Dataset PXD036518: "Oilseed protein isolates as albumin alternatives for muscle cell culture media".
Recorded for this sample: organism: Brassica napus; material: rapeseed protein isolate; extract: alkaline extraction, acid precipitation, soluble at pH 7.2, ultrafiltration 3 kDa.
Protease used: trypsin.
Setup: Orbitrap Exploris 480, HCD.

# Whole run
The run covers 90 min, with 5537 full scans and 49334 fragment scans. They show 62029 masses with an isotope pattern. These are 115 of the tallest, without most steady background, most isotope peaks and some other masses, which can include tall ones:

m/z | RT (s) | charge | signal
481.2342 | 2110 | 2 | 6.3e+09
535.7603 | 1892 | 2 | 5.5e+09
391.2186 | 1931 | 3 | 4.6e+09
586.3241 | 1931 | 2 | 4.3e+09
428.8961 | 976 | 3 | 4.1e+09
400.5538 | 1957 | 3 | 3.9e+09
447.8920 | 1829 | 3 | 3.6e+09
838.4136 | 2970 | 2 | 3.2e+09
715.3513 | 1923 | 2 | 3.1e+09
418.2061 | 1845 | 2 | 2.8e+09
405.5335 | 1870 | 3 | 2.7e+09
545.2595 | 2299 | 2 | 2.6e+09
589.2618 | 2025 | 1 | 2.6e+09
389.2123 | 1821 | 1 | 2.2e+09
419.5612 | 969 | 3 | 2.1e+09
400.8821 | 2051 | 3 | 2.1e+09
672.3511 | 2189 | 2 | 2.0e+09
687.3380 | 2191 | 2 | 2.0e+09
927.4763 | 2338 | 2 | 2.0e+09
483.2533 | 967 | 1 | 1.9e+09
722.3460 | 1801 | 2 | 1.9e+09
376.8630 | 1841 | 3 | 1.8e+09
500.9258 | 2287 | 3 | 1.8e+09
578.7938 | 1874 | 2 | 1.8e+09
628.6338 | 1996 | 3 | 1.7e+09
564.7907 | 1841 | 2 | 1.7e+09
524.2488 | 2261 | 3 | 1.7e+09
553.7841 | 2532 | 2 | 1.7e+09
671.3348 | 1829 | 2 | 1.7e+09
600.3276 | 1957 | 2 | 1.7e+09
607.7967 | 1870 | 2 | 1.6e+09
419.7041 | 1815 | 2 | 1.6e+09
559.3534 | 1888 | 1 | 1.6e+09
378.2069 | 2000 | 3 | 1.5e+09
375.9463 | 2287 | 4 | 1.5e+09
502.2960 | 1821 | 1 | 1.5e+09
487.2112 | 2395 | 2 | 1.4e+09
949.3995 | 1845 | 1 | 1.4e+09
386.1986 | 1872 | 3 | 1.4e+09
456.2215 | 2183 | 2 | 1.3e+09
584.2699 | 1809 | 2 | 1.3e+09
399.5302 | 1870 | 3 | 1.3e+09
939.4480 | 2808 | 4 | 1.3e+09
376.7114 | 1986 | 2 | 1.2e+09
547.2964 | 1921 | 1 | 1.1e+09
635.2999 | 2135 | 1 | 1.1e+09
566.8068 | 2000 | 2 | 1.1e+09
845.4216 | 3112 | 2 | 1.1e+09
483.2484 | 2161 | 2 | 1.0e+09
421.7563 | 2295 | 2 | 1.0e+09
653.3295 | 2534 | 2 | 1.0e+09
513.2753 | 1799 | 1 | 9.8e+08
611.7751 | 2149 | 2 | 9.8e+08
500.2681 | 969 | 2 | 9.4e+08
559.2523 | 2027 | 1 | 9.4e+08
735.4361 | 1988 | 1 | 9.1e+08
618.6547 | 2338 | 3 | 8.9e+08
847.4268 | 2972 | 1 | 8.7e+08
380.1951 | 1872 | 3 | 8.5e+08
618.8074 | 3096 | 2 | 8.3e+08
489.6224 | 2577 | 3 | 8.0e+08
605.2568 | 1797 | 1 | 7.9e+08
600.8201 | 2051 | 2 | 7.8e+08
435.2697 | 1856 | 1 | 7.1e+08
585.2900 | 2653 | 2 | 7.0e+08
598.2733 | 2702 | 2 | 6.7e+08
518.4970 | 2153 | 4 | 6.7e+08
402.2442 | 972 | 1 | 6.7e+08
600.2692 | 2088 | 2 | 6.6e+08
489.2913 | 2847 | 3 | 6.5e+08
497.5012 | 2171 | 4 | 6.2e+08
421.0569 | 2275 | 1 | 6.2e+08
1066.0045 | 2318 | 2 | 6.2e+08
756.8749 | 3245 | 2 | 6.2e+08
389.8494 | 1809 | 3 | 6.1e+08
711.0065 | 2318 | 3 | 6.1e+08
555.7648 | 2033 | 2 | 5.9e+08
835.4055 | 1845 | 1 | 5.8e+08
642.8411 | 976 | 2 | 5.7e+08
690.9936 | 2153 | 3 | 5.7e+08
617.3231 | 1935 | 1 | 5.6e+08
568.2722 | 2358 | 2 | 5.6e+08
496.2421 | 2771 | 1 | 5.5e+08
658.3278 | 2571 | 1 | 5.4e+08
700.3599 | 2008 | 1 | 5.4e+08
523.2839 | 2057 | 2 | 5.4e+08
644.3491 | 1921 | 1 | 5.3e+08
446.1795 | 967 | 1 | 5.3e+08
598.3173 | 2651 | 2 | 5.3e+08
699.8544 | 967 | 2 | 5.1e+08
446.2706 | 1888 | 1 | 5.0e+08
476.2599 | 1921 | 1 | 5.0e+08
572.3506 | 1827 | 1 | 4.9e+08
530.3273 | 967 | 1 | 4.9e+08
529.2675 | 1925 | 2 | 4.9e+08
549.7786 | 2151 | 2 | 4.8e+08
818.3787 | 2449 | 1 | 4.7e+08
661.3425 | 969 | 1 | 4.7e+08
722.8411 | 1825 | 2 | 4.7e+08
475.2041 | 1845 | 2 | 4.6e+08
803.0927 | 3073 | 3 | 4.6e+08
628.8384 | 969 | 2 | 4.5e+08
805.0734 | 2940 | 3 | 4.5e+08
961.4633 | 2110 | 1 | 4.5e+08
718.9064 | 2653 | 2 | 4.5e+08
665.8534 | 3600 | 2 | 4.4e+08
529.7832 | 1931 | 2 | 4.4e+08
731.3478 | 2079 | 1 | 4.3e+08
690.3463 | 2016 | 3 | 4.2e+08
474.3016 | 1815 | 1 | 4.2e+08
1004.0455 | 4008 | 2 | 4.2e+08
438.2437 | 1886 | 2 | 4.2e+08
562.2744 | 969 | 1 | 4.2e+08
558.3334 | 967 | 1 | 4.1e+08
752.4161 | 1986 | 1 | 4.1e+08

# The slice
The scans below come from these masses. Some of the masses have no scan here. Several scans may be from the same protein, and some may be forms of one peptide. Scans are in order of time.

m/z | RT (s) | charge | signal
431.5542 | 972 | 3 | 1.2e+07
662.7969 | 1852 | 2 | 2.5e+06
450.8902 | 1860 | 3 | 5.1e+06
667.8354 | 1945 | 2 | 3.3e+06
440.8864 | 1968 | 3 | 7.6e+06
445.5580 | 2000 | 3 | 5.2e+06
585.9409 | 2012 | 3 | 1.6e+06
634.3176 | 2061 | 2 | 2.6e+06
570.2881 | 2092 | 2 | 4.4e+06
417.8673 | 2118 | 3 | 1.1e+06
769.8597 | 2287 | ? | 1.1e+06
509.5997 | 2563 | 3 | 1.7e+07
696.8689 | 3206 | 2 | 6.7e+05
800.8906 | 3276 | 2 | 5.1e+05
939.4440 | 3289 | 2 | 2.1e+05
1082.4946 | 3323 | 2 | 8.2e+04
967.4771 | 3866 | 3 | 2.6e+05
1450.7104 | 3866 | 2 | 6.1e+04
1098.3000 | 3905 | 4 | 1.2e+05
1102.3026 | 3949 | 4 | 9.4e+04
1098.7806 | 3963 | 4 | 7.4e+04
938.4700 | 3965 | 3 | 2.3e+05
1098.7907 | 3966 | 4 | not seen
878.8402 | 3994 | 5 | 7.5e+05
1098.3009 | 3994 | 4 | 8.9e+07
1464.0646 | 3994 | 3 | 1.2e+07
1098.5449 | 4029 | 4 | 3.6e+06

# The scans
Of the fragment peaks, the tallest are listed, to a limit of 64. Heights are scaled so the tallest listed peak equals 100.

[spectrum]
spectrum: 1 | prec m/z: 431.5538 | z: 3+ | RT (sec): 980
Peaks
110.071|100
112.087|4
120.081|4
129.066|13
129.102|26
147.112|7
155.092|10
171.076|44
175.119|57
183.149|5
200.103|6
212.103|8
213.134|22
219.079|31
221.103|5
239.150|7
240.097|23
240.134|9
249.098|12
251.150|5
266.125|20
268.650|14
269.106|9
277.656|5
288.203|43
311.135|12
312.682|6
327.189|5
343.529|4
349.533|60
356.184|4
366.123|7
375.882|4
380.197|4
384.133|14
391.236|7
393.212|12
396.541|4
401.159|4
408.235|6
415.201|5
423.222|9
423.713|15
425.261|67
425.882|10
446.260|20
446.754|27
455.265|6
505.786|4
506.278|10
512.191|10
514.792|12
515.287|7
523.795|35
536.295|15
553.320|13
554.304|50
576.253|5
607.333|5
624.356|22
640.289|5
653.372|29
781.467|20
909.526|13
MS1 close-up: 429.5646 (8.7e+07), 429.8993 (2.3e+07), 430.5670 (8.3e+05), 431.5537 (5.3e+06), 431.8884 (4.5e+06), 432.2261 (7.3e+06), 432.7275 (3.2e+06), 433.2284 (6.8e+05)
Candidate: DMHQKVEHIR (50%) or DMHQKVEHLR (50%)
These differ only by I and L, which have the same mass.
Explained peaks for the leading candidate:
  175.119 y1
  288.203 y2
  425.261 y3
  213.134 y3^2
  554.304 y4
  277.656 y4^2
  653.372 y5
  327.189 y5^2
  781.467 y6
  391.236 y6^2
  909.526 y7
  455.265 y7^2
  523.795 y8^2
  349.533 y8^3
  393.212 y9^3
  384.133 b3
  512.191 b4
  640.289 b5
  408.235 y3-NH3
  536.295 y4-H2O
  268.650 y4-H2O^2
  446.260 y7-H2O^2
  446.754 y7-NH3^2
  514.792 y8-H2O^2
  515.287 y8-NH3^2
  366.123 b3-H2O
  219.079 a2
  425.882 precursor-NH3^3
  251.150 internal HI
  266.125 internal HQ
  269.106 internal MH
  110.071 imm(H)
  112.087 imm(R-NH3)

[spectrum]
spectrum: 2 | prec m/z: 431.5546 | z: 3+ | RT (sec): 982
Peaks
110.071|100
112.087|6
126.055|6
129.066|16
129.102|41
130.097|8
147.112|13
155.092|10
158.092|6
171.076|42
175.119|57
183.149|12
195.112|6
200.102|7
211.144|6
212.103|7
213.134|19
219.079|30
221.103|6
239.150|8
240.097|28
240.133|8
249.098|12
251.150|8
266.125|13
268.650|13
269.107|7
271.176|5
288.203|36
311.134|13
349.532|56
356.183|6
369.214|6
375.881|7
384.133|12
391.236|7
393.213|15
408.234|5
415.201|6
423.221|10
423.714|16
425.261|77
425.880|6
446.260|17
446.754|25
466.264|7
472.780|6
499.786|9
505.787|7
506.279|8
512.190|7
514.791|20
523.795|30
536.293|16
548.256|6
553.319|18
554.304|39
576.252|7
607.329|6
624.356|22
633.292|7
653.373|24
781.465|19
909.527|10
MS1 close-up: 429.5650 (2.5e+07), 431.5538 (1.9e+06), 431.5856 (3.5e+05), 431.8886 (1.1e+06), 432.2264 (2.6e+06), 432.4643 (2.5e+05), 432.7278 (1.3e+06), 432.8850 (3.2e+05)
Candidate: DMHQKVEHIR (50%) or DMHQKVEHLR (50%)
These differ only by I and L, which have the same mass.
Explained peaks for the leading candidate:
  175.119 y1
  288.203 y2
  425.261 y3
  213.134 y3^2
  554.304 y4
  653.373 y5
  781.465 y6
  391.236 y6^2
  909.527 y7
  523.795 y8^2
  349.532 y8^3
  393.213 y9^3
  384.133 b3
  512.190 b4
  158.092 y1-NH3
  271.176 y2-NH3
  408.234 y3-NH3
  536.293 y4-H2O
  268.650 y4-H2O^2
  446.260 y7-H2O^2
  446.754 y7-NH3^2
  514.791 y8-H2O^2
  219.079 a2
  425.880 precursor-NH3^3
  251.150 internal HI
  266.125 internal HQ
  269.107 internal MH
  110.071 imm(H)
  112.087 imm(R-NH3)

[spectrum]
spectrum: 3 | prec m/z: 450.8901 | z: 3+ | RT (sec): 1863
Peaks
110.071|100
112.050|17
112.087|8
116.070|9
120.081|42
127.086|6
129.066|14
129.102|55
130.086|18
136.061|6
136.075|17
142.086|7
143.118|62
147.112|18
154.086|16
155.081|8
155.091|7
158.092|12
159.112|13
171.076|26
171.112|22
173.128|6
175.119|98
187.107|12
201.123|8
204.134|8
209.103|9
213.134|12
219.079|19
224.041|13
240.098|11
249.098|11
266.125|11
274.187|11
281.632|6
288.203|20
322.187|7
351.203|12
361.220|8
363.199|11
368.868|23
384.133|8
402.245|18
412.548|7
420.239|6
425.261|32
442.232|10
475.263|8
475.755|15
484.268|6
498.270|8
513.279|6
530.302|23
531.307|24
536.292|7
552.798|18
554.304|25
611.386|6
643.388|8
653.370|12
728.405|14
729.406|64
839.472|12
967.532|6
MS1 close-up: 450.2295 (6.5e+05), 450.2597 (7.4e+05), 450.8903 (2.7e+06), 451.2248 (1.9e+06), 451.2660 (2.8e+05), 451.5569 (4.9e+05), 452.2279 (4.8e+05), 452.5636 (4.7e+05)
Candidate: DMHQK[Carboxymethyl]VEHIR (35%) or DMHQK[Carboxymethyl]VEHLR (35%) or something unlisted (30%)
These differ only by I and L, which have the same mass.
Explained peaks for the leading candidate:
  175.119 y1
  288.203 y2
  425.261 y3
  213.134 y3^2
  554.304 y4
  653.370 y5
  839.472 y6
  420.239 y6^2
  967.532 y7
  484.268 y7^2
  552.798 y8^2
  368.868 y8^3
  412.548 y9^3
  384.133 b3
  158.092 y1-NH3
  536.292 y4-H2O
  475.263 y7-H2O^2
  475.755 y7-NH3^2
  219.079 a2
  110.071 imm(H)
  112.087 imm(R-NH3)

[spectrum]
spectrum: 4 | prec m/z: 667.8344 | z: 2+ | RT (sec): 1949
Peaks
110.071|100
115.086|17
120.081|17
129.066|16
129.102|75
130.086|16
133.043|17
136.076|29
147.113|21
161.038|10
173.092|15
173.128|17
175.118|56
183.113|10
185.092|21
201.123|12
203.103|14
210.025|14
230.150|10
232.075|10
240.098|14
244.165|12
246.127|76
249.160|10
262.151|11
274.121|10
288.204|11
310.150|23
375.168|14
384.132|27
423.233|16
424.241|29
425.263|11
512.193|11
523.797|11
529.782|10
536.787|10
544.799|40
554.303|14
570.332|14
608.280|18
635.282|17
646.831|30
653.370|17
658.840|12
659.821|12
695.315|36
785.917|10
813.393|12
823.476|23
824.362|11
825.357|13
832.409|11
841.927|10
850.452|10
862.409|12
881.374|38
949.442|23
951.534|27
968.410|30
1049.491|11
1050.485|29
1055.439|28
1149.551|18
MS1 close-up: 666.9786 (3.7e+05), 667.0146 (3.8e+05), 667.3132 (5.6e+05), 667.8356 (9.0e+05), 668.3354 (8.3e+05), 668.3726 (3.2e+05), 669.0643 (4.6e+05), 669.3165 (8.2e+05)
Candidate: DMHQK[Acetyl]VEHIR (45%) or DMHQK[Acetyl]VEHLR (45%)
These differ only by I and L, which have the same mass.
Explained peaks for the leading candidate:
  175.118 y1
  288.204 y2
  425.263 y3
  554.303 y4
  653.370 y5
  823.476 y6
  951.534 y7
  544.799 y8^2
  384.132 b3
  512.193 b4
  110.071 imm(H)

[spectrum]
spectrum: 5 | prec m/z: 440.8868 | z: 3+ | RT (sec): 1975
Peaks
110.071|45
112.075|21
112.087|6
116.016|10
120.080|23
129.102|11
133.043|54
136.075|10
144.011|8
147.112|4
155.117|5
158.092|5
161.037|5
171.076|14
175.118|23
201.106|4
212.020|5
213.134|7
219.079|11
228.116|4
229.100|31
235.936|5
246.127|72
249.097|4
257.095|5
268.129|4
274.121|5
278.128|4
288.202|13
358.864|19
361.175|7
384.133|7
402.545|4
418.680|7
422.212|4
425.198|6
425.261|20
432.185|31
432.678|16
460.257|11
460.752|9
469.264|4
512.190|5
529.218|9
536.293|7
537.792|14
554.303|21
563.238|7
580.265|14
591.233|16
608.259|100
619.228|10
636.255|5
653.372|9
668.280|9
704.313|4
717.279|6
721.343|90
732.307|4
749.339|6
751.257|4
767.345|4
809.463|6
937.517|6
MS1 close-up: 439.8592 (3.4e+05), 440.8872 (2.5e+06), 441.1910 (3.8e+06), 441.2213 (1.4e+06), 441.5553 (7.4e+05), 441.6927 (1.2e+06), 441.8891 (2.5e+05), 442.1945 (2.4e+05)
Candidate: DMHQK[Formyl]VEHIR (45%) or DMHQK[Formyl]VEHLR (45%)
These differ only by I and L, which have the same mass.
Explained peaks for the leading candidate:
  175.118 y1
  288.202 y2
  425.261 y3
  213.134 y3^2
  554.303 y4
  653.372 y5
  809.463 y6
  937.517 y7
  469.264 y7^2
  537.792 y8^2
  358.864 y8^3
  402.545 y9^3
  384.133 b3
  512.190 b4
  668.280 b5
  767.345 b6
  158.092 y1-NH3
  536.293 y4-H2O
  460.257 y7-H2O^2
  460.752 y7-NH3^2
  749.339 b6-H2O
  219.079 a2
  422.212 internal HQK[Formyl]
  110.071 imm(H)
  112.087 imm(R-NH3)

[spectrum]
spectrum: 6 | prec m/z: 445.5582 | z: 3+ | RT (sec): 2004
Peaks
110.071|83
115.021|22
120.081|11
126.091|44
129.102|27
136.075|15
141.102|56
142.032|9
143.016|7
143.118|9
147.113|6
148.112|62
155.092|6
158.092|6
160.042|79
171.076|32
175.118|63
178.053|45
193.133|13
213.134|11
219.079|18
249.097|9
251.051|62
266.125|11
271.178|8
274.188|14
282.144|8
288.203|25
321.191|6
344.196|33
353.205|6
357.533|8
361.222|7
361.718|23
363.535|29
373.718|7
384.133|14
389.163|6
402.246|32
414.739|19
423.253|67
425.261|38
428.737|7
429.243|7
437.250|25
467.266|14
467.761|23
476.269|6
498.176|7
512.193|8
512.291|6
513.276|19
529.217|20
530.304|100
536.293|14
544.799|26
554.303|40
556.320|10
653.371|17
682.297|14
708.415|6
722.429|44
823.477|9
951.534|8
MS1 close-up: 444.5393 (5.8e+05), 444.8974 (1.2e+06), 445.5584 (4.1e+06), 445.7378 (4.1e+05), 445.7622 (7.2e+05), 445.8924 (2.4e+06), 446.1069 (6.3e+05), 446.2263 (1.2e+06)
Candidate: DMHQK[Acetyl]VEHIR (45%) or DMHQK[Acetyl]VEHLR (45%)
These differ only by I and L, which have the same mass.
Explained peaks for the leading candidate:
  175.118 y1
  288.203 y2
  425.261 y3
  213.134 y3^2
  554.303 y4
  653.371 y5
  823.477 y6
  951.534 y7
  476.269 y7^2
  544.799 y8^2
  363.535 y8^3
  384.133 b3
  512.193 b4
  682.297 b5
  158.092 y1-NH3
  271.178 y2-NH3
  536.293 y4-H2O
  467.266 y7-H2O^2
  467.761 y7-NH3^2
  219.079 a2
  110.071 imm(H)
  126.091 imm(K(ac)-NH3)
  143.118 imm(K(ac))

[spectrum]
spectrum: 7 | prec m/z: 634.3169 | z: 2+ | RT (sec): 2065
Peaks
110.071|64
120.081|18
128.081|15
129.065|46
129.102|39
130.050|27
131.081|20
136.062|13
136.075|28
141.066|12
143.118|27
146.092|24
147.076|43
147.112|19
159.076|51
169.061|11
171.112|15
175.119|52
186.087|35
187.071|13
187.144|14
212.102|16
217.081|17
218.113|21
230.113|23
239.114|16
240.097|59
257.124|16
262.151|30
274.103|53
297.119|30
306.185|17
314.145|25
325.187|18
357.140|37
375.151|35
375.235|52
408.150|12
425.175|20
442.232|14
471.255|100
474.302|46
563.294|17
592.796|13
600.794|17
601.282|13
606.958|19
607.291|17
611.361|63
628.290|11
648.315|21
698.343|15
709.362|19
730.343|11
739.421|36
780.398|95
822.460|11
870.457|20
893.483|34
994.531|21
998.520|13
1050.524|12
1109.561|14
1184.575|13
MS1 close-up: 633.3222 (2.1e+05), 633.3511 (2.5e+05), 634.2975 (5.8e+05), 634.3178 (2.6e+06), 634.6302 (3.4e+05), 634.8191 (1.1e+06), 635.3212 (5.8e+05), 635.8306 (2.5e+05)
Candidate: TGDTIATHPGVAQ (99%)
Explained peaks:
  147.076 y1
  218.113 y2
  471.255 y5
  709.362 y7
  780.398 y8
  893.483 y9
  994.531 y10
  1109.561 y11
  159.076 b2
  274.103 b3
  375.151 b4
  1050.524 b11
  129.065 y1-H2O
  130.050 y1-NH3
  141.066 b2-H2O
  357.140 b4-H2O
  131.081 a2
  325.187 internal PGVA
  110.071 imm(H)

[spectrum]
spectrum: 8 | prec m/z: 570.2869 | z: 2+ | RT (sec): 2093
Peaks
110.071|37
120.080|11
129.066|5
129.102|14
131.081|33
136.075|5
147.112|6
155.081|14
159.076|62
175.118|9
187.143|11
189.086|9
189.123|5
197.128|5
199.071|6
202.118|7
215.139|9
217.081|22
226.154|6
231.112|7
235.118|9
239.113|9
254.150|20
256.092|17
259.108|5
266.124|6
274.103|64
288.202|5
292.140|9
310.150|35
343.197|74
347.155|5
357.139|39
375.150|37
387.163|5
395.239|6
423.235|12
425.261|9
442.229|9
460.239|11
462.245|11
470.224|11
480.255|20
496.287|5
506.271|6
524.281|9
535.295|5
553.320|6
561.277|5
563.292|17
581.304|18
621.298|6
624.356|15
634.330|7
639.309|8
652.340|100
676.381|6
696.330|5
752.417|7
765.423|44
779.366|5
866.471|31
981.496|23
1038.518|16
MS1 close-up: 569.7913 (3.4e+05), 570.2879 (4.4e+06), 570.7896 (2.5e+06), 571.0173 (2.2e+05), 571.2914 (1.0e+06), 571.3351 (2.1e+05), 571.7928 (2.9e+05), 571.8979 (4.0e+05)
Compared with scan 7, this peptide measures about 128.06 Da lighter. Recurring here: scan 7's b2, b3 and b4. Moved by the same mass: scan 7's y5 to 343.197 (y4 here), y7 to 581.304 (y6 here), y8 to 652.340 (y7 here), y9 to 765.423 (y8 here), y10 to 866.471 (y9 here).
Candidate: TGDTIATHPGVA (99%)
Explained peaks:
  189.123 y2
  343.197 y4
  480.255 y5
  581.304 y6
  652.340 y7
  765.423 y8
  866.471 y9
  981.496 y10
  1038.518 y11
  159.076 b2
  274.103 b3
  375.150 b4
  563.292 y6-H2O
  634.330 y7-H2O
  256.092 b3-H2O
  357.139 b4-H2O
  470.224 b5-H2O
  779.366 b8-H2O
  131.081 a2
  347.155 a4
  561.277 precursor-H2O^2
  155.081 internal PG
  187.143 internal TI-CO
  189.086 internal DT-CO
  197.128 internal TI-H2O
  199.071 internal DT-H2O
  215.139 internal TI
  217.081 internal DT
  235.118 internal HP
  239.113 internal TH
  254.150 internal PGV
  292.140 internal HPG
  310.150 internal ATH
  423.235 internal IATH
  110.071 imm(H)

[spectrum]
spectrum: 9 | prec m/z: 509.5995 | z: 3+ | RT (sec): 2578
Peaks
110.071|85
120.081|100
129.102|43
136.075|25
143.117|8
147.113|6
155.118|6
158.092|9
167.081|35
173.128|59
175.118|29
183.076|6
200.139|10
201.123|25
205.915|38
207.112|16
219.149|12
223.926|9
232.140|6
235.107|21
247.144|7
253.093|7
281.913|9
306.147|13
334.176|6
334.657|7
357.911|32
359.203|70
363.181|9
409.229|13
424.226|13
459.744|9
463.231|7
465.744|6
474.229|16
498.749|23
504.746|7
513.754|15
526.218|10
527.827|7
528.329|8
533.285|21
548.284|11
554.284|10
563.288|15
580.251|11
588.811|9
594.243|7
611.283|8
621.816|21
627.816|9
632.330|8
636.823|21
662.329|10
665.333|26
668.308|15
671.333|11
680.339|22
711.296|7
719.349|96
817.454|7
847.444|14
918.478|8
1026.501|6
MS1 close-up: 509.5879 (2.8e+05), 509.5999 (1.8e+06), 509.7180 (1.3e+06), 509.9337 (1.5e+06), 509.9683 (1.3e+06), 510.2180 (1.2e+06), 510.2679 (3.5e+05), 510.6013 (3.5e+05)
Candidate: none found

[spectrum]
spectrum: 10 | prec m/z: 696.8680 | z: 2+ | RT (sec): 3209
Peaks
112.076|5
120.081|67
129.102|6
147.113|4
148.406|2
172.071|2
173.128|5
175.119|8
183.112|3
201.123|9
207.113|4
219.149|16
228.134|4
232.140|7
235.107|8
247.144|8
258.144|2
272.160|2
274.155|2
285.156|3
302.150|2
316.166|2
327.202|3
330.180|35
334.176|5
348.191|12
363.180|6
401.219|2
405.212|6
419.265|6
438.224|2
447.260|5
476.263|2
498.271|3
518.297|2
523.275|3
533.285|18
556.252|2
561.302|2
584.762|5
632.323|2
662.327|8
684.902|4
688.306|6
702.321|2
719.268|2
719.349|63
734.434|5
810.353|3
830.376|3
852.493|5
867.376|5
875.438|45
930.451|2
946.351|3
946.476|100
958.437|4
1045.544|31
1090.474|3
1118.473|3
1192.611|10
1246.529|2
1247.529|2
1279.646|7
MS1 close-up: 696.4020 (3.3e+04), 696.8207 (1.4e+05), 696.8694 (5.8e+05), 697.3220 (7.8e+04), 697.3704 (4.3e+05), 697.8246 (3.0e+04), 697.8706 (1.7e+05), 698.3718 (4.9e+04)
Candidate: LSFVAK[Formyl]GEGLMGR (90%)
Explained peaks:
  175.119 y1
  232.140 y2
  363.180 y3
  476.263 y4
  533.285 y5
  662.327 y6
  719.349 y7
  875.438 y8
  438.224 y8^2
  946.476 y9
  1045.544 y10
  523.275 y10^2
  1192.611 y11
  1279.646 y12
  201.123 b2
  348.191 b3
  447.260 b4
  518.297 b5
  702.321 y7-NH3
  183.112 b2-H2O
  330.180 b3-H2O
  173.128 a2
  419.265 a4
  207.113 internal SF-CO
  219.149 internal FV-CO
  228.134 internal AK[Formyl]
  235.107 internal SF
  247.144 internal FV
  285.156 internal AK[Formyl]G
  302.150 internal GLM
  316.166 internal SFV-H2O
  327.202 internal VAK[Formyl]
  334.176 internal SFV
  405.212 internal SFVA
  120.081 imm(F)

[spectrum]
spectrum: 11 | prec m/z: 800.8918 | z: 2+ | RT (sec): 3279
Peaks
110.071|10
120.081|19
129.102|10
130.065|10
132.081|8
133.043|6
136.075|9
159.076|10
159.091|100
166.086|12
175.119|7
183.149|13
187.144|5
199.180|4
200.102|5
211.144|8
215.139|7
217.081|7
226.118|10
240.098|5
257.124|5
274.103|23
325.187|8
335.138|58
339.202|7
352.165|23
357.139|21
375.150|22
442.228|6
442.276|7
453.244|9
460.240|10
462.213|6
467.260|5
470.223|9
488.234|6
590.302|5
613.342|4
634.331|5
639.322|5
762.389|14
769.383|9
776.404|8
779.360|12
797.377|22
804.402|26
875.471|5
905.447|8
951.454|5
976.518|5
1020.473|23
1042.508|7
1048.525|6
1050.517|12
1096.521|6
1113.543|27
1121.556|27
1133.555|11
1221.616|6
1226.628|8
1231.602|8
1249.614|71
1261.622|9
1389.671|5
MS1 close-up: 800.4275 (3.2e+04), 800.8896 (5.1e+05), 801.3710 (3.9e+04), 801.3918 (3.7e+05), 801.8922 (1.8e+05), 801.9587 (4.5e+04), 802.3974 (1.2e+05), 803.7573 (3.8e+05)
Against scan 7, this peptide measures about 333.15 Da heavier. Shared peaks include that scan's b2, b3, b4 and b11. Moved by the same mass: that scan's y5 to 804.402 (y7 here), y7 to 1042.508 (y9 here), y8 to 1113.543 (y10 here), y9 to 1226.628 (y11 here).
Candidate: TGDTIATHPGVAQWF (99%)
Explained peaks:
  166.086 y1
  352.165 y2
  804.402 y7
  1042.508 y9
  1113.543 y10
  1226.628 y11
  159.076 b2
  274.103 b3
  375.150 b4
  488.234 b5
  797.377 b8
  951.454 b10
  1050.517 b11
  1121.556 b12
  1249.614 b13
  462.213 y3-H2O
  1096.521 y10-NH3
  357.139 b4-H2O
  470.223 b5-H2O
  779.360 b8-H2O
  1231.602 b13-H2O
  460.240 a5
  769.383 a8
  1221.616 a13
  187.144 internal TI-CO
  200.102 internal AQ
  215.139 internal TI
  217.081 internal DT
  325.187 internal PGVA
  453.244 internal PGVAQ
  639.322 internal PGVAQW
  110.071 imm(H)
  120.081 imm(F)
  159.091 imm(W)

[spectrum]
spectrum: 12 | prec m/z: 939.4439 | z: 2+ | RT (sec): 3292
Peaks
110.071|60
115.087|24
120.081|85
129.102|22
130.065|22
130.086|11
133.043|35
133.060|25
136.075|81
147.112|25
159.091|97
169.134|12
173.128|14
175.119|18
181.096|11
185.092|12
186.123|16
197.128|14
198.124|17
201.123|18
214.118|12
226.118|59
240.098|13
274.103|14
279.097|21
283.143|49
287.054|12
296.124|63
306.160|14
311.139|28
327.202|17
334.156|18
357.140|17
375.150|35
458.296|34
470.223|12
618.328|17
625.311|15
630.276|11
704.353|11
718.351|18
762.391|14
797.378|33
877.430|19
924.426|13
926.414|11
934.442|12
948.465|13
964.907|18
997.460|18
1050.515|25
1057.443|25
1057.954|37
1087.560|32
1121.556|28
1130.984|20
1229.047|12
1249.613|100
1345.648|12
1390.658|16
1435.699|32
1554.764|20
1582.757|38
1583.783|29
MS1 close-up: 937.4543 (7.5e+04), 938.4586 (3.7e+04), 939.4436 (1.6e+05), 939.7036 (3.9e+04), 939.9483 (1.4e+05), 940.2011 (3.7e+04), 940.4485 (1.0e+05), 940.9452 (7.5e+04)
Relative to scan 11, the neutral mass is about 277.10 Da heavier. Recurring here: scan 11's b3, b4, b8, b11, b12 and b13. Moved by the same mass: that scan's y10 to 1390.658 (y12 here).
Candidate: TGDTIATHPGVAQWFYN (99%)
Explained peaks:
  133.060 y1
  296.124 y2
  1390.658 y12
  274.103 b3
  375.150 b4
  797.378 b8
  1050.515 b11
  1121.556 b12
  1249.613 b13
  625.311 b13^2
  1435.699 b14
  718.351 b14^2
  1582.757 b15
  279.097 y2-NH3
  357.140 b4-H2O
  470.223 b5-H2O
  1554.764 a15
  283.143 internal FY-CO
  306.160 internal WF-CO
  311.139 internal FY
  334.156 internal WF
  110.071 imm(H)
  120.081 imm(F)
  136.075 imm(Y)
  159.091 imm(W)

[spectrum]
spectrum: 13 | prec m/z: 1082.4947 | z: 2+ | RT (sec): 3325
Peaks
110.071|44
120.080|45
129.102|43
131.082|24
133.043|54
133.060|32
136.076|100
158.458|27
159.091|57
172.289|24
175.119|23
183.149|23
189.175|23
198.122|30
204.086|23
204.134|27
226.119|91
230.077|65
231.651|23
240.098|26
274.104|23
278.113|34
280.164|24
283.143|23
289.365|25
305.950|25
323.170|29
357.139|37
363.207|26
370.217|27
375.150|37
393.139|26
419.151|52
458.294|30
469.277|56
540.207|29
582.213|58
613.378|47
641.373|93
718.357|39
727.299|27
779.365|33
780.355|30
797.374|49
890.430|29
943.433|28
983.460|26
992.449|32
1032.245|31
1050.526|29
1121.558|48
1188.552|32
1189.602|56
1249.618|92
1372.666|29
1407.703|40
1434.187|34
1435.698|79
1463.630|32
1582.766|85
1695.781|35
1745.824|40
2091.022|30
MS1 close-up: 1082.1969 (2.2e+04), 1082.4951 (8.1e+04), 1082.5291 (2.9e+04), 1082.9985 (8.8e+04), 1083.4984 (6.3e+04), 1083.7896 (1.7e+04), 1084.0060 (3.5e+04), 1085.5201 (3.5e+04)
Against scan 12, the neutral mass is about 286.10 Da heavier. The peaks in common include scan 12's b8, b11, b12, b13, b14, b14^2, b15 and y1. Shifted by that mass: that scan's y2 to 582.213 (y5 here).
Candidate: TGDTIATHPGVAQWFYNDGN (99%)
Explained peaks:
  133.060 y1
  419.151 y4
  582.213 y5
  274.104 b3
  375.150 b4
  797.374 b8
  1050.526 b11
  1121.558 b12
  1249.618 b13
  1435.698 b14
  718.357 b14^2
  1582.766 b15
  1745.824 b16
  357.139 b4-H2O
  779.365 b8-H2O
  131.082 a2
  1407.703 a14
  230.077 internal ND
  278.113 internal YN
  393.139 internal YND
  540.207 internal FYND
  110.071 imm(H)
  120.080 imm(F)
  136.076 imm(Y)
  159.091 imm(W)

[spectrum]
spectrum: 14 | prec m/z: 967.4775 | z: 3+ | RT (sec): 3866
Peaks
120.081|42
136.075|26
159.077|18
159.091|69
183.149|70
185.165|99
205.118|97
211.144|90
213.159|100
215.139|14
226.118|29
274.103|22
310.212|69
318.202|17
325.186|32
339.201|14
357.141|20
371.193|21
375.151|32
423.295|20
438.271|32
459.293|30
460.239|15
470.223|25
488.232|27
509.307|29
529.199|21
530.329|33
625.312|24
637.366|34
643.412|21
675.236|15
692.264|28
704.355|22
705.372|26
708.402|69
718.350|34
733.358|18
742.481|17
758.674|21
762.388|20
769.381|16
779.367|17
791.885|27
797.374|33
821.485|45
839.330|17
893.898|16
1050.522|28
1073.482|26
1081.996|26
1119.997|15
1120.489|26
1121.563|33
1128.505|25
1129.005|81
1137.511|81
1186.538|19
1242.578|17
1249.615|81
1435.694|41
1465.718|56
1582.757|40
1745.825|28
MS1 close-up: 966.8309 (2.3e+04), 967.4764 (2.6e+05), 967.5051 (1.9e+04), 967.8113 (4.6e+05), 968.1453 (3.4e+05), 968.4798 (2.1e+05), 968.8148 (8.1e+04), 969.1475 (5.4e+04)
Compared with scan 13, this peptide measures about 736.44 Da heavier. Shared peaks include scan 13's b8, b11, b12, b13, b14, b14^2, b15 and b16.
Candidate: TGDTIATHPGVAQWFYNDGNQPLVIVS (99%)
Explained peaks:
  205.118 y2
  318.202 y3
  1465.718 y13
  159.077 b2
  274.103 b3
  375.151 b4
  488.232 b5
  797.374 b8
  1050.522 b11
  1121.563 b12
  1249.615 b13
  625.312 b13^2
  1435.694 b14
  718.350 b14^2
  1582.757 b15
  791.885 b15^2
  1745.825 b16
  1073.482 b20^2
  1137.511 b21^2
  1242.578 b23^2
  357.141 b4-H2O
  470.223 b5-H2O
  779.367 b8-H2O
  1128.505 b21-H2O^2
  1129.005 b21-NH3^2
  460.239 a5
  769.381 a8
  183.149 internal PL-CO
  185.165 internal LV-CO
  211.144 internal PL
  213.159 internal LV
  215.139 internal TI
  226.118 internal QP
  310.212 internal PLV
  325.186 internal PGVA
  339.201 internal QPL
  423.295 internal PLVI
  438.271 internal QPLV
  120.081 imm(F)
  136.075 imm(Y)
  159.091 imm(W)

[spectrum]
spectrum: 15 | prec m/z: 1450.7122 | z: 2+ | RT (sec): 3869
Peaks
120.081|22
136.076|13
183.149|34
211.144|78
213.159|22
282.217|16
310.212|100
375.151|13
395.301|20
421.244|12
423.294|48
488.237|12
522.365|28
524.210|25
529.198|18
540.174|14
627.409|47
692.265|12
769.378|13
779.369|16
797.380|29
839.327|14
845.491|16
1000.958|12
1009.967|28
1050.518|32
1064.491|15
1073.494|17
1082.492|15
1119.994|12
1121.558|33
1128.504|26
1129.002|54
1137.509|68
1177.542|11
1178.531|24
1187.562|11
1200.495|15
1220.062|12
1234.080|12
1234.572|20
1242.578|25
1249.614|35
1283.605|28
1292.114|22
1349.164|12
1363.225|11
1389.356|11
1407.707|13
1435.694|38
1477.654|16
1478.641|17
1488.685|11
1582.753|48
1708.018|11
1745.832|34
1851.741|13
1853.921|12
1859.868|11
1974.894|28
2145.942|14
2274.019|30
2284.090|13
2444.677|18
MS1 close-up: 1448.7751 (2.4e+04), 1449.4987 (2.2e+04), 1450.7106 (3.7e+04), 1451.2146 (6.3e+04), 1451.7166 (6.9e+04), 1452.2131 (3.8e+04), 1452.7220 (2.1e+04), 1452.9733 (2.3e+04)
The same neutral mass as scan 14, at another charge and at about the same time. The peaks in common include that scan's b12, b13, b14, b15, b16, b20^2, b21^2 and b23^2.
Candidate: TGDTIATHPGVAQWFYNDGNQPLVIVS (99%)
Explained peaks:
  627.409 y6
  375.151 b4
  488.237 b5
  797.380 b8
  1050.518 b11
  1121.558 b12
  1249.614 b13
  1435.694 b14
  1582.753 b15
  1745.832 b16
  1859.868 b17
  1974.894 b18
  2145.942 b20
  1073.494 b20^2
  2274.019 b21
  1137.509 b21^2
  1242.578 b23^2
  1292.114 b24^2
  779.369 b8-H2O
  1064.491 b20-H2O^2
  1128.504 b21-H2O^2
  1129.002 b21-NH3^2
  1234.080 b23-NH3^2
  1283.605 b24-NH3^2
  769.378 a8
  1407.707 a14
  183.149 internal PL-CO
  211.144 internal PL
  213.159 internal LV
  310.212 internal PLV
  423.294 internal PLVI
  522.365 internal PLVIV
  120.081 imm(F)
  136.076 imm(Y)
  1234.572 b23-NH3^2+i

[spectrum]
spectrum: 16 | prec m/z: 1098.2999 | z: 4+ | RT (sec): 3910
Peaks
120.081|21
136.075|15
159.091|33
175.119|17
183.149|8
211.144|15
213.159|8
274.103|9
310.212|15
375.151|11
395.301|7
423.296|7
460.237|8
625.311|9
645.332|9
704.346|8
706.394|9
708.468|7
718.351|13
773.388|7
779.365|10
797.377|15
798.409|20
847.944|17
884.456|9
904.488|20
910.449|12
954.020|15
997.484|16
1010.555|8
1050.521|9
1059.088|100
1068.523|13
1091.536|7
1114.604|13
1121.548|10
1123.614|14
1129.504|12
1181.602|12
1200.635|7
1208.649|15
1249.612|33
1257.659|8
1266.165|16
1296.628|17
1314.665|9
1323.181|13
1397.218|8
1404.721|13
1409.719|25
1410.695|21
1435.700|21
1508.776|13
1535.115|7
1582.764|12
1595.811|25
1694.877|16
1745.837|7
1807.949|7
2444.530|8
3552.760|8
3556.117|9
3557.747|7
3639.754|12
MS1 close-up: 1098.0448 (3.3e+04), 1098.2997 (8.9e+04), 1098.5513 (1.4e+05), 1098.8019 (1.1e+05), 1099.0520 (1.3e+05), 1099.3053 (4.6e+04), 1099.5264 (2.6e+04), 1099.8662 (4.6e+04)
Against scan 14, this peptide measures about 1489.76 Da heavier. Shared peaks include that scan's b11, b12, b13, b13^2, b14, b14^2, b15 and b16. Shifted by that mass: scan 14's y2 to 1694.877 (y15 here), y3 to 1807.949 (y16 here).
Candidate: TGDTIATHPGVAQWFYNDGNQPLVIVSVLDLASHQNQLDR (99%)
Explained peaks:
  175.119 y1
  645.332 y5
  773.388 y6
  910.449 y7
  997.484 y8
  1068.523 y9
  1181.602 y10
  1296.628 y11
  1409.719 y12
  1508.776 y13
  1595.811 y14
  798.409 y14^2
  1694.877 y15
  847.944 y15^2
  1807.949 y16
  904.488 y16^2
  954.020 y17^2
  1010.555 y18^2
  1059.088 y19^2
  706.394 y19^3
  1208.649 y22^2
  1266.165 y23^2
  1323.181 y24^2
  1404.721 y25^2
  274.103 b3
  375.151 b4
  797.377 b8
  1050.521 b11
  1121.548 b12
  1249.612 b13
  625.311 b13^2
  1435.700 b14
  718.351 b14^2
  1582.764 b15
  1745.837 b16
  1114.604 y20-NH3^2
  1257.659 y23-NH3^2
  1314.665 y24-NH3^2
  779.365 b8-H2O
  183.149 internal PL-CO
  211.144 internal PL
  213.159 internal LV
  310.212 internal PLV
  423.296 internal PLVI
  120.081 imm(F)
  136.075 imm(Y)
  159.091 imm(W)

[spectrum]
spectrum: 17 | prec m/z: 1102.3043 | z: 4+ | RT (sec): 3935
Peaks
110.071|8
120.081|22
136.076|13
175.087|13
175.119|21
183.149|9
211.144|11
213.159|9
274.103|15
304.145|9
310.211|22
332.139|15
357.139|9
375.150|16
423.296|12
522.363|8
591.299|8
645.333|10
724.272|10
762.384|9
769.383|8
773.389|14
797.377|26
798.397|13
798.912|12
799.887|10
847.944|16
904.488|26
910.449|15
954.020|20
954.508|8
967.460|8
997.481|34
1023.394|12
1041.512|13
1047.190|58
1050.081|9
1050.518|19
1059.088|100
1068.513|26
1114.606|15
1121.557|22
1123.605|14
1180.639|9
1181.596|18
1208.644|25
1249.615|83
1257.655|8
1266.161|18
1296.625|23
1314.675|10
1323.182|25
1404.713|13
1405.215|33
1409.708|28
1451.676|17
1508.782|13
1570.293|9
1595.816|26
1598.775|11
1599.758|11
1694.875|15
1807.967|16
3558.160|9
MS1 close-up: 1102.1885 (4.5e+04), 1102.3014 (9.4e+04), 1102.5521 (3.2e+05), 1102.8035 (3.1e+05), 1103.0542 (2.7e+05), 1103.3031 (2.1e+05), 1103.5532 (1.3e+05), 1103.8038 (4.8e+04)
Compared with scan 16, the neutral mass is about 16.02 Da heavier. Shared peaks include that scan's y16, y16^2, y17^2, y19^2, y22^2, y23^2, y24^2 and y25^2.
Candidate: TGDTIATHPGVAQW[Oxidation]FYNDGNQPLVIVSVLDLASHQNQLDR (75%) or something unlisted (25%)
Explained peaks:
  175.119 y1
  645.333 y5
  773.389 y6
  910.449 y7
  997.481 y8
  1068.513 y9
  1181.596 y10
  591.299 y10^2
  1296.625 y11
  1409.708 y12
  1508.782 y13
  1595.816 y14
  1694.875 y15
  847.944 y15^2
  1807.967 y16
  904.488 y16^2
  954.020 y17^2
  1059.088 y19^2
  1208.644 y22^2
  1266.161 y23^2
  1323.182 y24^2
  1404.713 y25^2
  274.103 b3
  375.150 b4
  797.377 b8
  1050.518 b11
  1121.557 b12
  1249.615 b13
  1451.676 b14
  799.887 b15^2
  1050.081 y19-H2O^2
  1114.606 y20-NH3^2
  1257.655 y23-NH3^2
  1314.675 y24-NH3^2
  1570.293 y27-H2O^2
  357.139 b4-H2O
  769.383 a8
  183.149 internal PL-CO
  211.144 internal PL
  213.159 internal LV
  310.211 internal PLV
  423.296 internal PLVI
  522.363 internal PLVIV
  110.071 imm(H)
  120.081 imm(F)
  136.076 imm(Y)
  1405.215 y25^2+i

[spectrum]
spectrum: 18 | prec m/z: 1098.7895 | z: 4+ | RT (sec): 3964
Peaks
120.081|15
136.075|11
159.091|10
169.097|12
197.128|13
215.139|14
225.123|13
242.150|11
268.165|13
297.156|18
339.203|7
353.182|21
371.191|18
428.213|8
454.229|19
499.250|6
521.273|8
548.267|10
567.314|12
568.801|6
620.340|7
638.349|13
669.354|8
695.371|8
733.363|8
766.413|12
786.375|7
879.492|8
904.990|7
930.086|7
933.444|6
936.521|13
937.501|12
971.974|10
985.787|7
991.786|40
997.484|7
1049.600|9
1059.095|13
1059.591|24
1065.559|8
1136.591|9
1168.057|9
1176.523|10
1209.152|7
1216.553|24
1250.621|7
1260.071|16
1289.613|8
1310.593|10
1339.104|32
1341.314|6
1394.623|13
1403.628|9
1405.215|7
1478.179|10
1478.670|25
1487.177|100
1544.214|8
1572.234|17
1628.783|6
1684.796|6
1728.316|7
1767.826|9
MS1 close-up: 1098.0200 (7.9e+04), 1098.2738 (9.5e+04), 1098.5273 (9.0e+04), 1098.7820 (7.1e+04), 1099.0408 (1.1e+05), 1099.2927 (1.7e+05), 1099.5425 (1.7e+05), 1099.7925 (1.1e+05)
Candidate: ELQPAVADIGAALGLPAQGTSPDSDHIYSEVLNEFTHGSQEK (90%)
Explained peaks:
  548.267 y5
  786.375 y7
  933.444 y8
  1176.523 y10
  1289.613 y11
  1767.826 y15
  1216.553 y21^2
  1260.071 y22^2
  1310.593 y23^2
  1339.104 y24^2
  1487.177 y27^2
  991.786 y27^3
  1572.234 y29^2
  1628.783 y30^2
  1728.316 y33^2
  1341.314 y39^3
  371.191 b3
  638.349 b6
  937.501 b9
  1065.559 b11
  1136.591 b12
  1394.623 y25-NH3^2
  1478.179 y27-H2O^2
  1478.670 y27-NH3^2
  225.123 b2-H2O
  353.182 b3-H2O
  521.273 b5-H2O
  620.340 b6-H2O
  215.139 a2
  169.097 internal PA
  242.150 internal LQ
  268.165 internal PAV
  297.156 internal QPA
  339.203 internal LQP
  454.229 internal PAVAD
  567.314 internal PAVADI
  120.081 imm(F)
  136.075 imm(Y)

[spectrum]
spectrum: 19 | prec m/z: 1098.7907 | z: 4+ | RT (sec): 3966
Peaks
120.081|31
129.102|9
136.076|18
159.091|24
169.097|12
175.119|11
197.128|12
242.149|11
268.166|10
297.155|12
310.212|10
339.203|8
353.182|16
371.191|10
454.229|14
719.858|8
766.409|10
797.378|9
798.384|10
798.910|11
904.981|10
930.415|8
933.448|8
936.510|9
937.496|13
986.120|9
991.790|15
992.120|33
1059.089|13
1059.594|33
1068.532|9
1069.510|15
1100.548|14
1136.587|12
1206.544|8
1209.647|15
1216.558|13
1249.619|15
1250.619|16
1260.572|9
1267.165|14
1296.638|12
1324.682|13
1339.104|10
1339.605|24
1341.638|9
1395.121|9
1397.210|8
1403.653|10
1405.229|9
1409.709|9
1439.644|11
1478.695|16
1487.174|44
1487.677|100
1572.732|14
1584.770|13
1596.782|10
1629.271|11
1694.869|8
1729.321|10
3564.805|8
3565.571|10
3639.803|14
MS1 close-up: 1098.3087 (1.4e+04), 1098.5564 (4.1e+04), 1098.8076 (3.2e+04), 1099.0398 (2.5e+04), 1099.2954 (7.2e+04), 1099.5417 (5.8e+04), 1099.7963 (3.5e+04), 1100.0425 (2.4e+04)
Candidate: unknown

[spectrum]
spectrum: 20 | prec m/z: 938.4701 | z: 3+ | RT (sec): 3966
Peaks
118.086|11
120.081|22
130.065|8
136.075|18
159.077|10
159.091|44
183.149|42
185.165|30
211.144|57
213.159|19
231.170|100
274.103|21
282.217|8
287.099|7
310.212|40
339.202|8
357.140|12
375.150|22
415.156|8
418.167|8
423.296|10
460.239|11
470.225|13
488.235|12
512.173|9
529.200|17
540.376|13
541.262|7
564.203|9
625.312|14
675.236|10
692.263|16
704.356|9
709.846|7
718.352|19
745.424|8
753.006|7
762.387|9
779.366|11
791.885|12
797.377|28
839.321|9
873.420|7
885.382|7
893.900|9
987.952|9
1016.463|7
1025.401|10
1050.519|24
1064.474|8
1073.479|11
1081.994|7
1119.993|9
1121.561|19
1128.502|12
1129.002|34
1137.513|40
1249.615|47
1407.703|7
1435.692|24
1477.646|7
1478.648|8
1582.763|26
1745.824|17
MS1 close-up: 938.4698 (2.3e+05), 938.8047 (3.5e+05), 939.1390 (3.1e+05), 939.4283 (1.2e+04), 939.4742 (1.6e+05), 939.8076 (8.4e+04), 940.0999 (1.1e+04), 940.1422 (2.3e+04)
Relative to scan 15, this peptide measures about 87.02 Da lighter. Recurring here: scan 15's b11, b12, b13, b14, b15, b16, b20^2 and b21^2. Moved by the same mass: that scan's y6 to 540.376 (y5 here).
Candidate: TGDTIATHPGVAQWFYNDGNQPLVIV (99%)
Explained peaks:
  118.086 y1
  231.170 y2
  540.376 y5
  159.077 b2
  274.103 b3
  375.150 b4
  488.235 b5
  797.377 b8
  1050.519 b11
  1121.561 b12
  1249.615 b13
  625.312 b13^2
  1435.692 b14
  718.352 b14^2
  1582.763 b15
  791.885 b15^2
  1745.824 b16
  873.420 b16^2
  987.952 b18^2
  1016.463 b19^2
  1073.479 b20^2
  1137.513 b21^2
  213.159 y2-H2O
  357.140 b4-H2O
  470.225 b5-H2O
  541.262 b6-H2O
  779.366 b8-H2O
  1064.474 b20-H2O^2
  1128.502 b21-H2O^2
  1129.002 b21-NH3^2
  460.239 a5
  1407.703 a14
  183.149 internal PL-CO
  211.144 internal PL
  287.099 internal NDG
  310.212 internal PLV
  339.202 internal QPL
  415.156 internal DGNQ
  423.296 internal PLVI
  120.081 imm(F)
  136.075 imm(Y)
  159.091 imm(W)

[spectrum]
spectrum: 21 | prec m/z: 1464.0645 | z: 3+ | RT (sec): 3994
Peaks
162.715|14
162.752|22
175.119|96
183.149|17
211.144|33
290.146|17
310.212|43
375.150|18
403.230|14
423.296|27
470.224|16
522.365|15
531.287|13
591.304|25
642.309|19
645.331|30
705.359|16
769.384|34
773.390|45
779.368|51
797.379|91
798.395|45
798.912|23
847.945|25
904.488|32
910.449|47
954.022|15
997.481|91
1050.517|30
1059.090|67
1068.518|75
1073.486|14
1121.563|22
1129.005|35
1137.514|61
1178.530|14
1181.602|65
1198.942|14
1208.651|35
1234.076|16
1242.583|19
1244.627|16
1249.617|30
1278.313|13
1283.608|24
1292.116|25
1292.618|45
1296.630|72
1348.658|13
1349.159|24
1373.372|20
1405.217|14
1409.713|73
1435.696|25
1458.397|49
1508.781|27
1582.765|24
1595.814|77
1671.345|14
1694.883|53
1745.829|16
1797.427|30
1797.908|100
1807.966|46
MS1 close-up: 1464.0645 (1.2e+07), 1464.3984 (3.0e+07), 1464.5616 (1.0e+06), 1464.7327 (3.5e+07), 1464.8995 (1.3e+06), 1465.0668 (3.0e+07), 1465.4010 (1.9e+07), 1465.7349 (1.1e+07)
The same neutral mass as scan 16, in a different charge state. The peaks in common include that scan's y14, y15, y15^2, y16, y16^2, y17^2, y19^2 and y22^2.
Candidate: TGDTIATHPGVAQWFYNDGNQPLVIVSVLDLASHQNQLDR (99%)
Explained peaks:
  175.119 y1
  290.146 y2
  403.230 y3
  531.287 y4
  645.331 y5
  773.390 y6
  910.449 y7
  997.481 y8
  1068.518 y9
  1181.602 y10
  591.304 y10^2
  1296.630 y11
  1409.713 y12
  705.359 y12^2
  1508.781 y13
  1595.814 y14
  1694.883 y15
  847.945 y15^2
  1807.966 y16
  904.488 y16^2
  954.022 y17^2
  1059.090 y19^2
  1208.651 y22^2
  375.150 b4
  797.379 b8
  1050.517 b11
  1121.563 b12
  1249.617 b13
  1435.696 b14
  1582.765 b15
  1745.829 b16
  1073.486 b20^2
  1137.514 b21^2
  1242.583 b23^2
  1292.116 b24^2
  1348.658 b25^2
  470.224 b5-H2O
  642.309 b7-H2O
  779.368 b8-H2O
  1129.005 b21-NH3^2
  1234.076 b23-NH3^2
  1283.608 b24-NH3^2
  769.384 a8
  1458.397 precursor-NH3^3
  183.149 internal PL-CO
  211.144 internal PL
  310.212 internal PLV
  423.296 internal PLVI
  522.365 internal PLVIV
  1292.618 b24^2+i
  1349.159 b25^2+i

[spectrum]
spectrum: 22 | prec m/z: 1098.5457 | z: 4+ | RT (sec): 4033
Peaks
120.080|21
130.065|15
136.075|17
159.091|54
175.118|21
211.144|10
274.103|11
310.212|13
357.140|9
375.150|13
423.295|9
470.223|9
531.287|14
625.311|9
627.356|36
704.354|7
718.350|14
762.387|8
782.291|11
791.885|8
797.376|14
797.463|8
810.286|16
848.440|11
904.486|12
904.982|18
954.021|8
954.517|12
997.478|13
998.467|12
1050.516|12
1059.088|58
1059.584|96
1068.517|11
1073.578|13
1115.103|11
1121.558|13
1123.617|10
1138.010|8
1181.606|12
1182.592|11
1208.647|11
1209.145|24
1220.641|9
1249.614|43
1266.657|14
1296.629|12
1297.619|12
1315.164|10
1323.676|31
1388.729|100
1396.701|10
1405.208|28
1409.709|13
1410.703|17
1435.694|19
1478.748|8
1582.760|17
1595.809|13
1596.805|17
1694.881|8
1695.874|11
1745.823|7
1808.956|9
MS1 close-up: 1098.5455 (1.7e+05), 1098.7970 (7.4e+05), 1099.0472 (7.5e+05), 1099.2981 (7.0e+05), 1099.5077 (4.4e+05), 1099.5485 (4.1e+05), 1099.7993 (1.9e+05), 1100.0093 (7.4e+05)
Candidate: TGDTIATHPGVAQWFYNDGNQ[Deamidated]PLVIVSVLDLASHQNQLDR (45%) or TGDTIATHPGVAQWFYNDGN[Deamidated]QPLVIVSVLDLASHQNQLDR (30%) or something unlisted (25%)
Too few site-determining ions to place the modification firmly.
Explained peaks for the leading candidate:
  175.118 y1
  531.287 y4
  997.478 y8
  1068.517 y9
  1181.606 y10
  1296.629 y11
  1409.709 y12
  1595.809 y14
  1694.881 y15
  904.486 y16^2
  954.021 y17^2
  1059.088 y19^2
  1123.617 y20^2
  1209.145 y22^2
  1266.657 y23^2
  1323.676 y24^2
  1405.208 y25^2
  1478.748 y26^2
  274.103 b3
  375.150 b4
  797.376 b8
  1050.516 b11
  1121.558 b12
  1249.614 b13
  625.311 b13^2
  1435.694 b14
  718.350 b14^2
  1582.760 b15
  791.885 b15^2
  1745.823 b16
  1138.010 b21^2
  1115.103 y20-NH3^2
  1315.164 y24-NH3^2
  1396.701 y25-NH3^2
  357.140 b4-H2O
  470.223 b5-H2O
  211.144 internal PL
  310.212 internal PLV
  423.295 internal PLVI
  120.080 imm(F)
  136.075 imm(Y)
  159.091 imm(W)
  904.982 y16^2+i
  954.517 y17^2+i
  1059.584 y19^2+i
  1410.703 y12+i
  1596.805 y14+i
  1695.874 y15+i

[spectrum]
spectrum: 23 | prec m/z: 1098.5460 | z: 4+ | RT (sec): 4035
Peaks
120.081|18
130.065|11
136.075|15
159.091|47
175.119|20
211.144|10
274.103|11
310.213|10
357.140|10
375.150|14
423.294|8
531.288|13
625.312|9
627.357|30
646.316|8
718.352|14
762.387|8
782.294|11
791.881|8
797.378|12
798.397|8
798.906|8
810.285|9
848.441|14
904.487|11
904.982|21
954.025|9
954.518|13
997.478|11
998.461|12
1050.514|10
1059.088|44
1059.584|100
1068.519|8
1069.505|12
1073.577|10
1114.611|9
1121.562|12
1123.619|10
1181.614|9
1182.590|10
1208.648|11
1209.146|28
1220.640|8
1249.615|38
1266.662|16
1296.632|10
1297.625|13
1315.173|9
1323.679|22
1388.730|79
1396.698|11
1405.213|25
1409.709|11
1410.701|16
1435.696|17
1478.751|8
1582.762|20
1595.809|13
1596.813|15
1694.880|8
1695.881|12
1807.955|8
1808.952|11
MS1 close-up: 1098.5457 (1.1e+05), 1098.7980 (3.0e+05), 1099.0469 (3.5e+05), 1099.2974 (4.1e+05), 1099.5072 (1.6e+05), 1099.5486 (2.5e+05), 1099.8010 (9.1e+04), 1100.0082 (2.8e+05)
Against scan 21, this peptide measures about 0.98 Da heavier. Shared peaks include scan 21's b8, b11, b12, b13, b14, b15, y1 and y4. Shifted by that mass: scan 21's y5 to 646.316, y8 to 998.461, y9 to 1069.505, y10 to 1182.590, y11 to 1297.625.
Candidate: TGDTIATHPGVAQWFYNDGNQPLVIVSVLDLASHQN[Deamidated]QLDR (95%)
Explained peaks:
  175.119 y1
  531.288 y4
  646.316 y5
  998.461 y8
  1069.505 y9
  1182.590 y10
  1297.625 y11
  1410.701 y12
  1596.813 y14
  798.906 y14^2
  1695.881 y15
  848.441 y15^2
  1808.952 y16
  904.982 y16^2
  954.518 y17^2
  1059.584 y19^2
  1123.619 y20^2
  1209.146 y22^2
  1266.662 y23^2
  1323.679 y24^2
  1405.213 y25^2
  1478.751 y26^2
  274.103 b3
  375.150 b4
  797.378 b8
  1050.514 b11
  1121.562 b12
  1249.615 b13
  625.312 b13^2
  1435.696 b14
  718.352 b14^2
  1582.762 b15
  791.881 b15^2
  1114.611 y20-H2O^2
  1315.173 y24-NH3^2
  1396.698 y25-NH3^2
  357.140 b4-H2O
  211.144 internal PL
  310.213 internal PLV
  120.081 imm(F)
  136.075 imm(Y)
  159.091 imm(W)

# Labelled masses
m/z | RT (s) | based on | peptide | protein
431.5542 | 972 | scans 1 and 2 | DMHQKVEHIR (I or L uncertain) | CRUA (or a close relative)
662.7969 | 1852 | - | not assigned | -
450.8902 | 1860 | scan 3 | DMHQK[Carboxymethyl]VEHIR (only a guess) | CRUA (or a close relative), if the peptide is right
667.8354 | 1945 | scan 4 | DMHQK[Acetyl]VEHIR (I or L uncertain) | CRUA (or a close relative)
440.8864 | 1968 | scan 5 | DMHQK[Formyl]VEHIR (I or L uncertain) | CRUA (or a close relative)
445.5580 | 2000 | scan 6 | DMHQK[Acetyl]VEHIR (I or L uncertain) | CRUA (or a close relative)
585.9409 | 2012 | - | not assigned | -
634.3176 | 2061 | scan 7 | TGDTIATHPGVAQ | CRUA (or a close relative)
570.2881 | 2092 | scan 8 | TGDTIATHPGVA | CRUA (or a close relative)
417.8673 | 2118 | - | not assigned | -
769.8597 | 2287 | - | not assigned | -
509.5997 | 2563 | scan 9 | not assigned | -
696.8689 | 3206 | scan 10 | LSFVAK[Formyl]GEGLMGR | CRUA (or a close relative)
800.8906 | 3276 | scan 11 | TGDTIATHPGVAQWF | CRUA (or a close relative)
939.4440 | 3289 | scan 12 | TGDTIATHPGVAQWFYN | CRUA (or a close relative)
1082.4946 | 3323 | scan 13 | TGDTIATHPGVAQWFYNDGN | CRUA (or a close relative)
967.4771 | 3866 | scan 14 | TGDTIATHPGVAQWFYNDGNQPLVIVS | CRUA (or a close relative)
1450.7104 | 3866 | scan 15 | TGDTIATHPGVAQWFYNDGNQPLVIVS | CRUA (or a close relative)
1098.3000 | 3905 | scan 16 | TGDTIATHPGVAQWFYNDGNQPLVIVSVLDLASHQNQLDR | CRUA (or a close relative)
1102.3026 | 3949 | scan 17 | TGDTIATHPGVAQW[Oxidation]FYNDGNQPLVIVSVLDLASHQNQLDR (uncertain) | CRUA (or a close relative), if the peptide is right
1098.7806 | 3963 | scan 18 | ELQPAVADIGAALGLPAQGTSPDSDHIYSEVLNEFTHGSQEK | -
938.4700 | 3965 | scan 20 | TGDTIATHPGVAQWFYNDGNQPLVIV | CRUA (or a close relative)
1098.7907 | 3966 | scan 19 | not assigned | -
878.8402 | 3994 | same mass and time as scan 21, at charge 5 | TGDTIATHPGVAQWFYNDGNQPLVIVSVLDLASHQNQLDR | CRUA (or a close relative)
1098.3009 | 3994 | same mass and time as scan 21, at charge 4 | TGDTIATHPGVAQWFYNDGNQPLVIVSVLDLASHQNQLDR | CRUA (or a close relative)
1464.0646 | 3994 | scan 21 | TGDTIATHPGVAQWFYNDGNQPLVIVSVLDLASHQNQLDR | CRUA (or a close relative)
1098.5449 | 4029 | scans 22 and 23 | TGDTIATHPGVAQWFYNDGNQPLVIVSVLDLASHQN[Deamidated]QLDR | CRUA (or a close relative)

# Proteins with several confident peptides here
- Scans 1, 2, 4, 5, 6, 7, 8, 10, 11, 12, 13, 14, 15, 16, 20, 21 and 23: 10 peptides of Cruciferin (CRUA, P11090). These scans cover residues 89-101 and 163-212 of its 488 residues. Each could also come from a close relative. Scans 3, 17 and 22 may belong here too.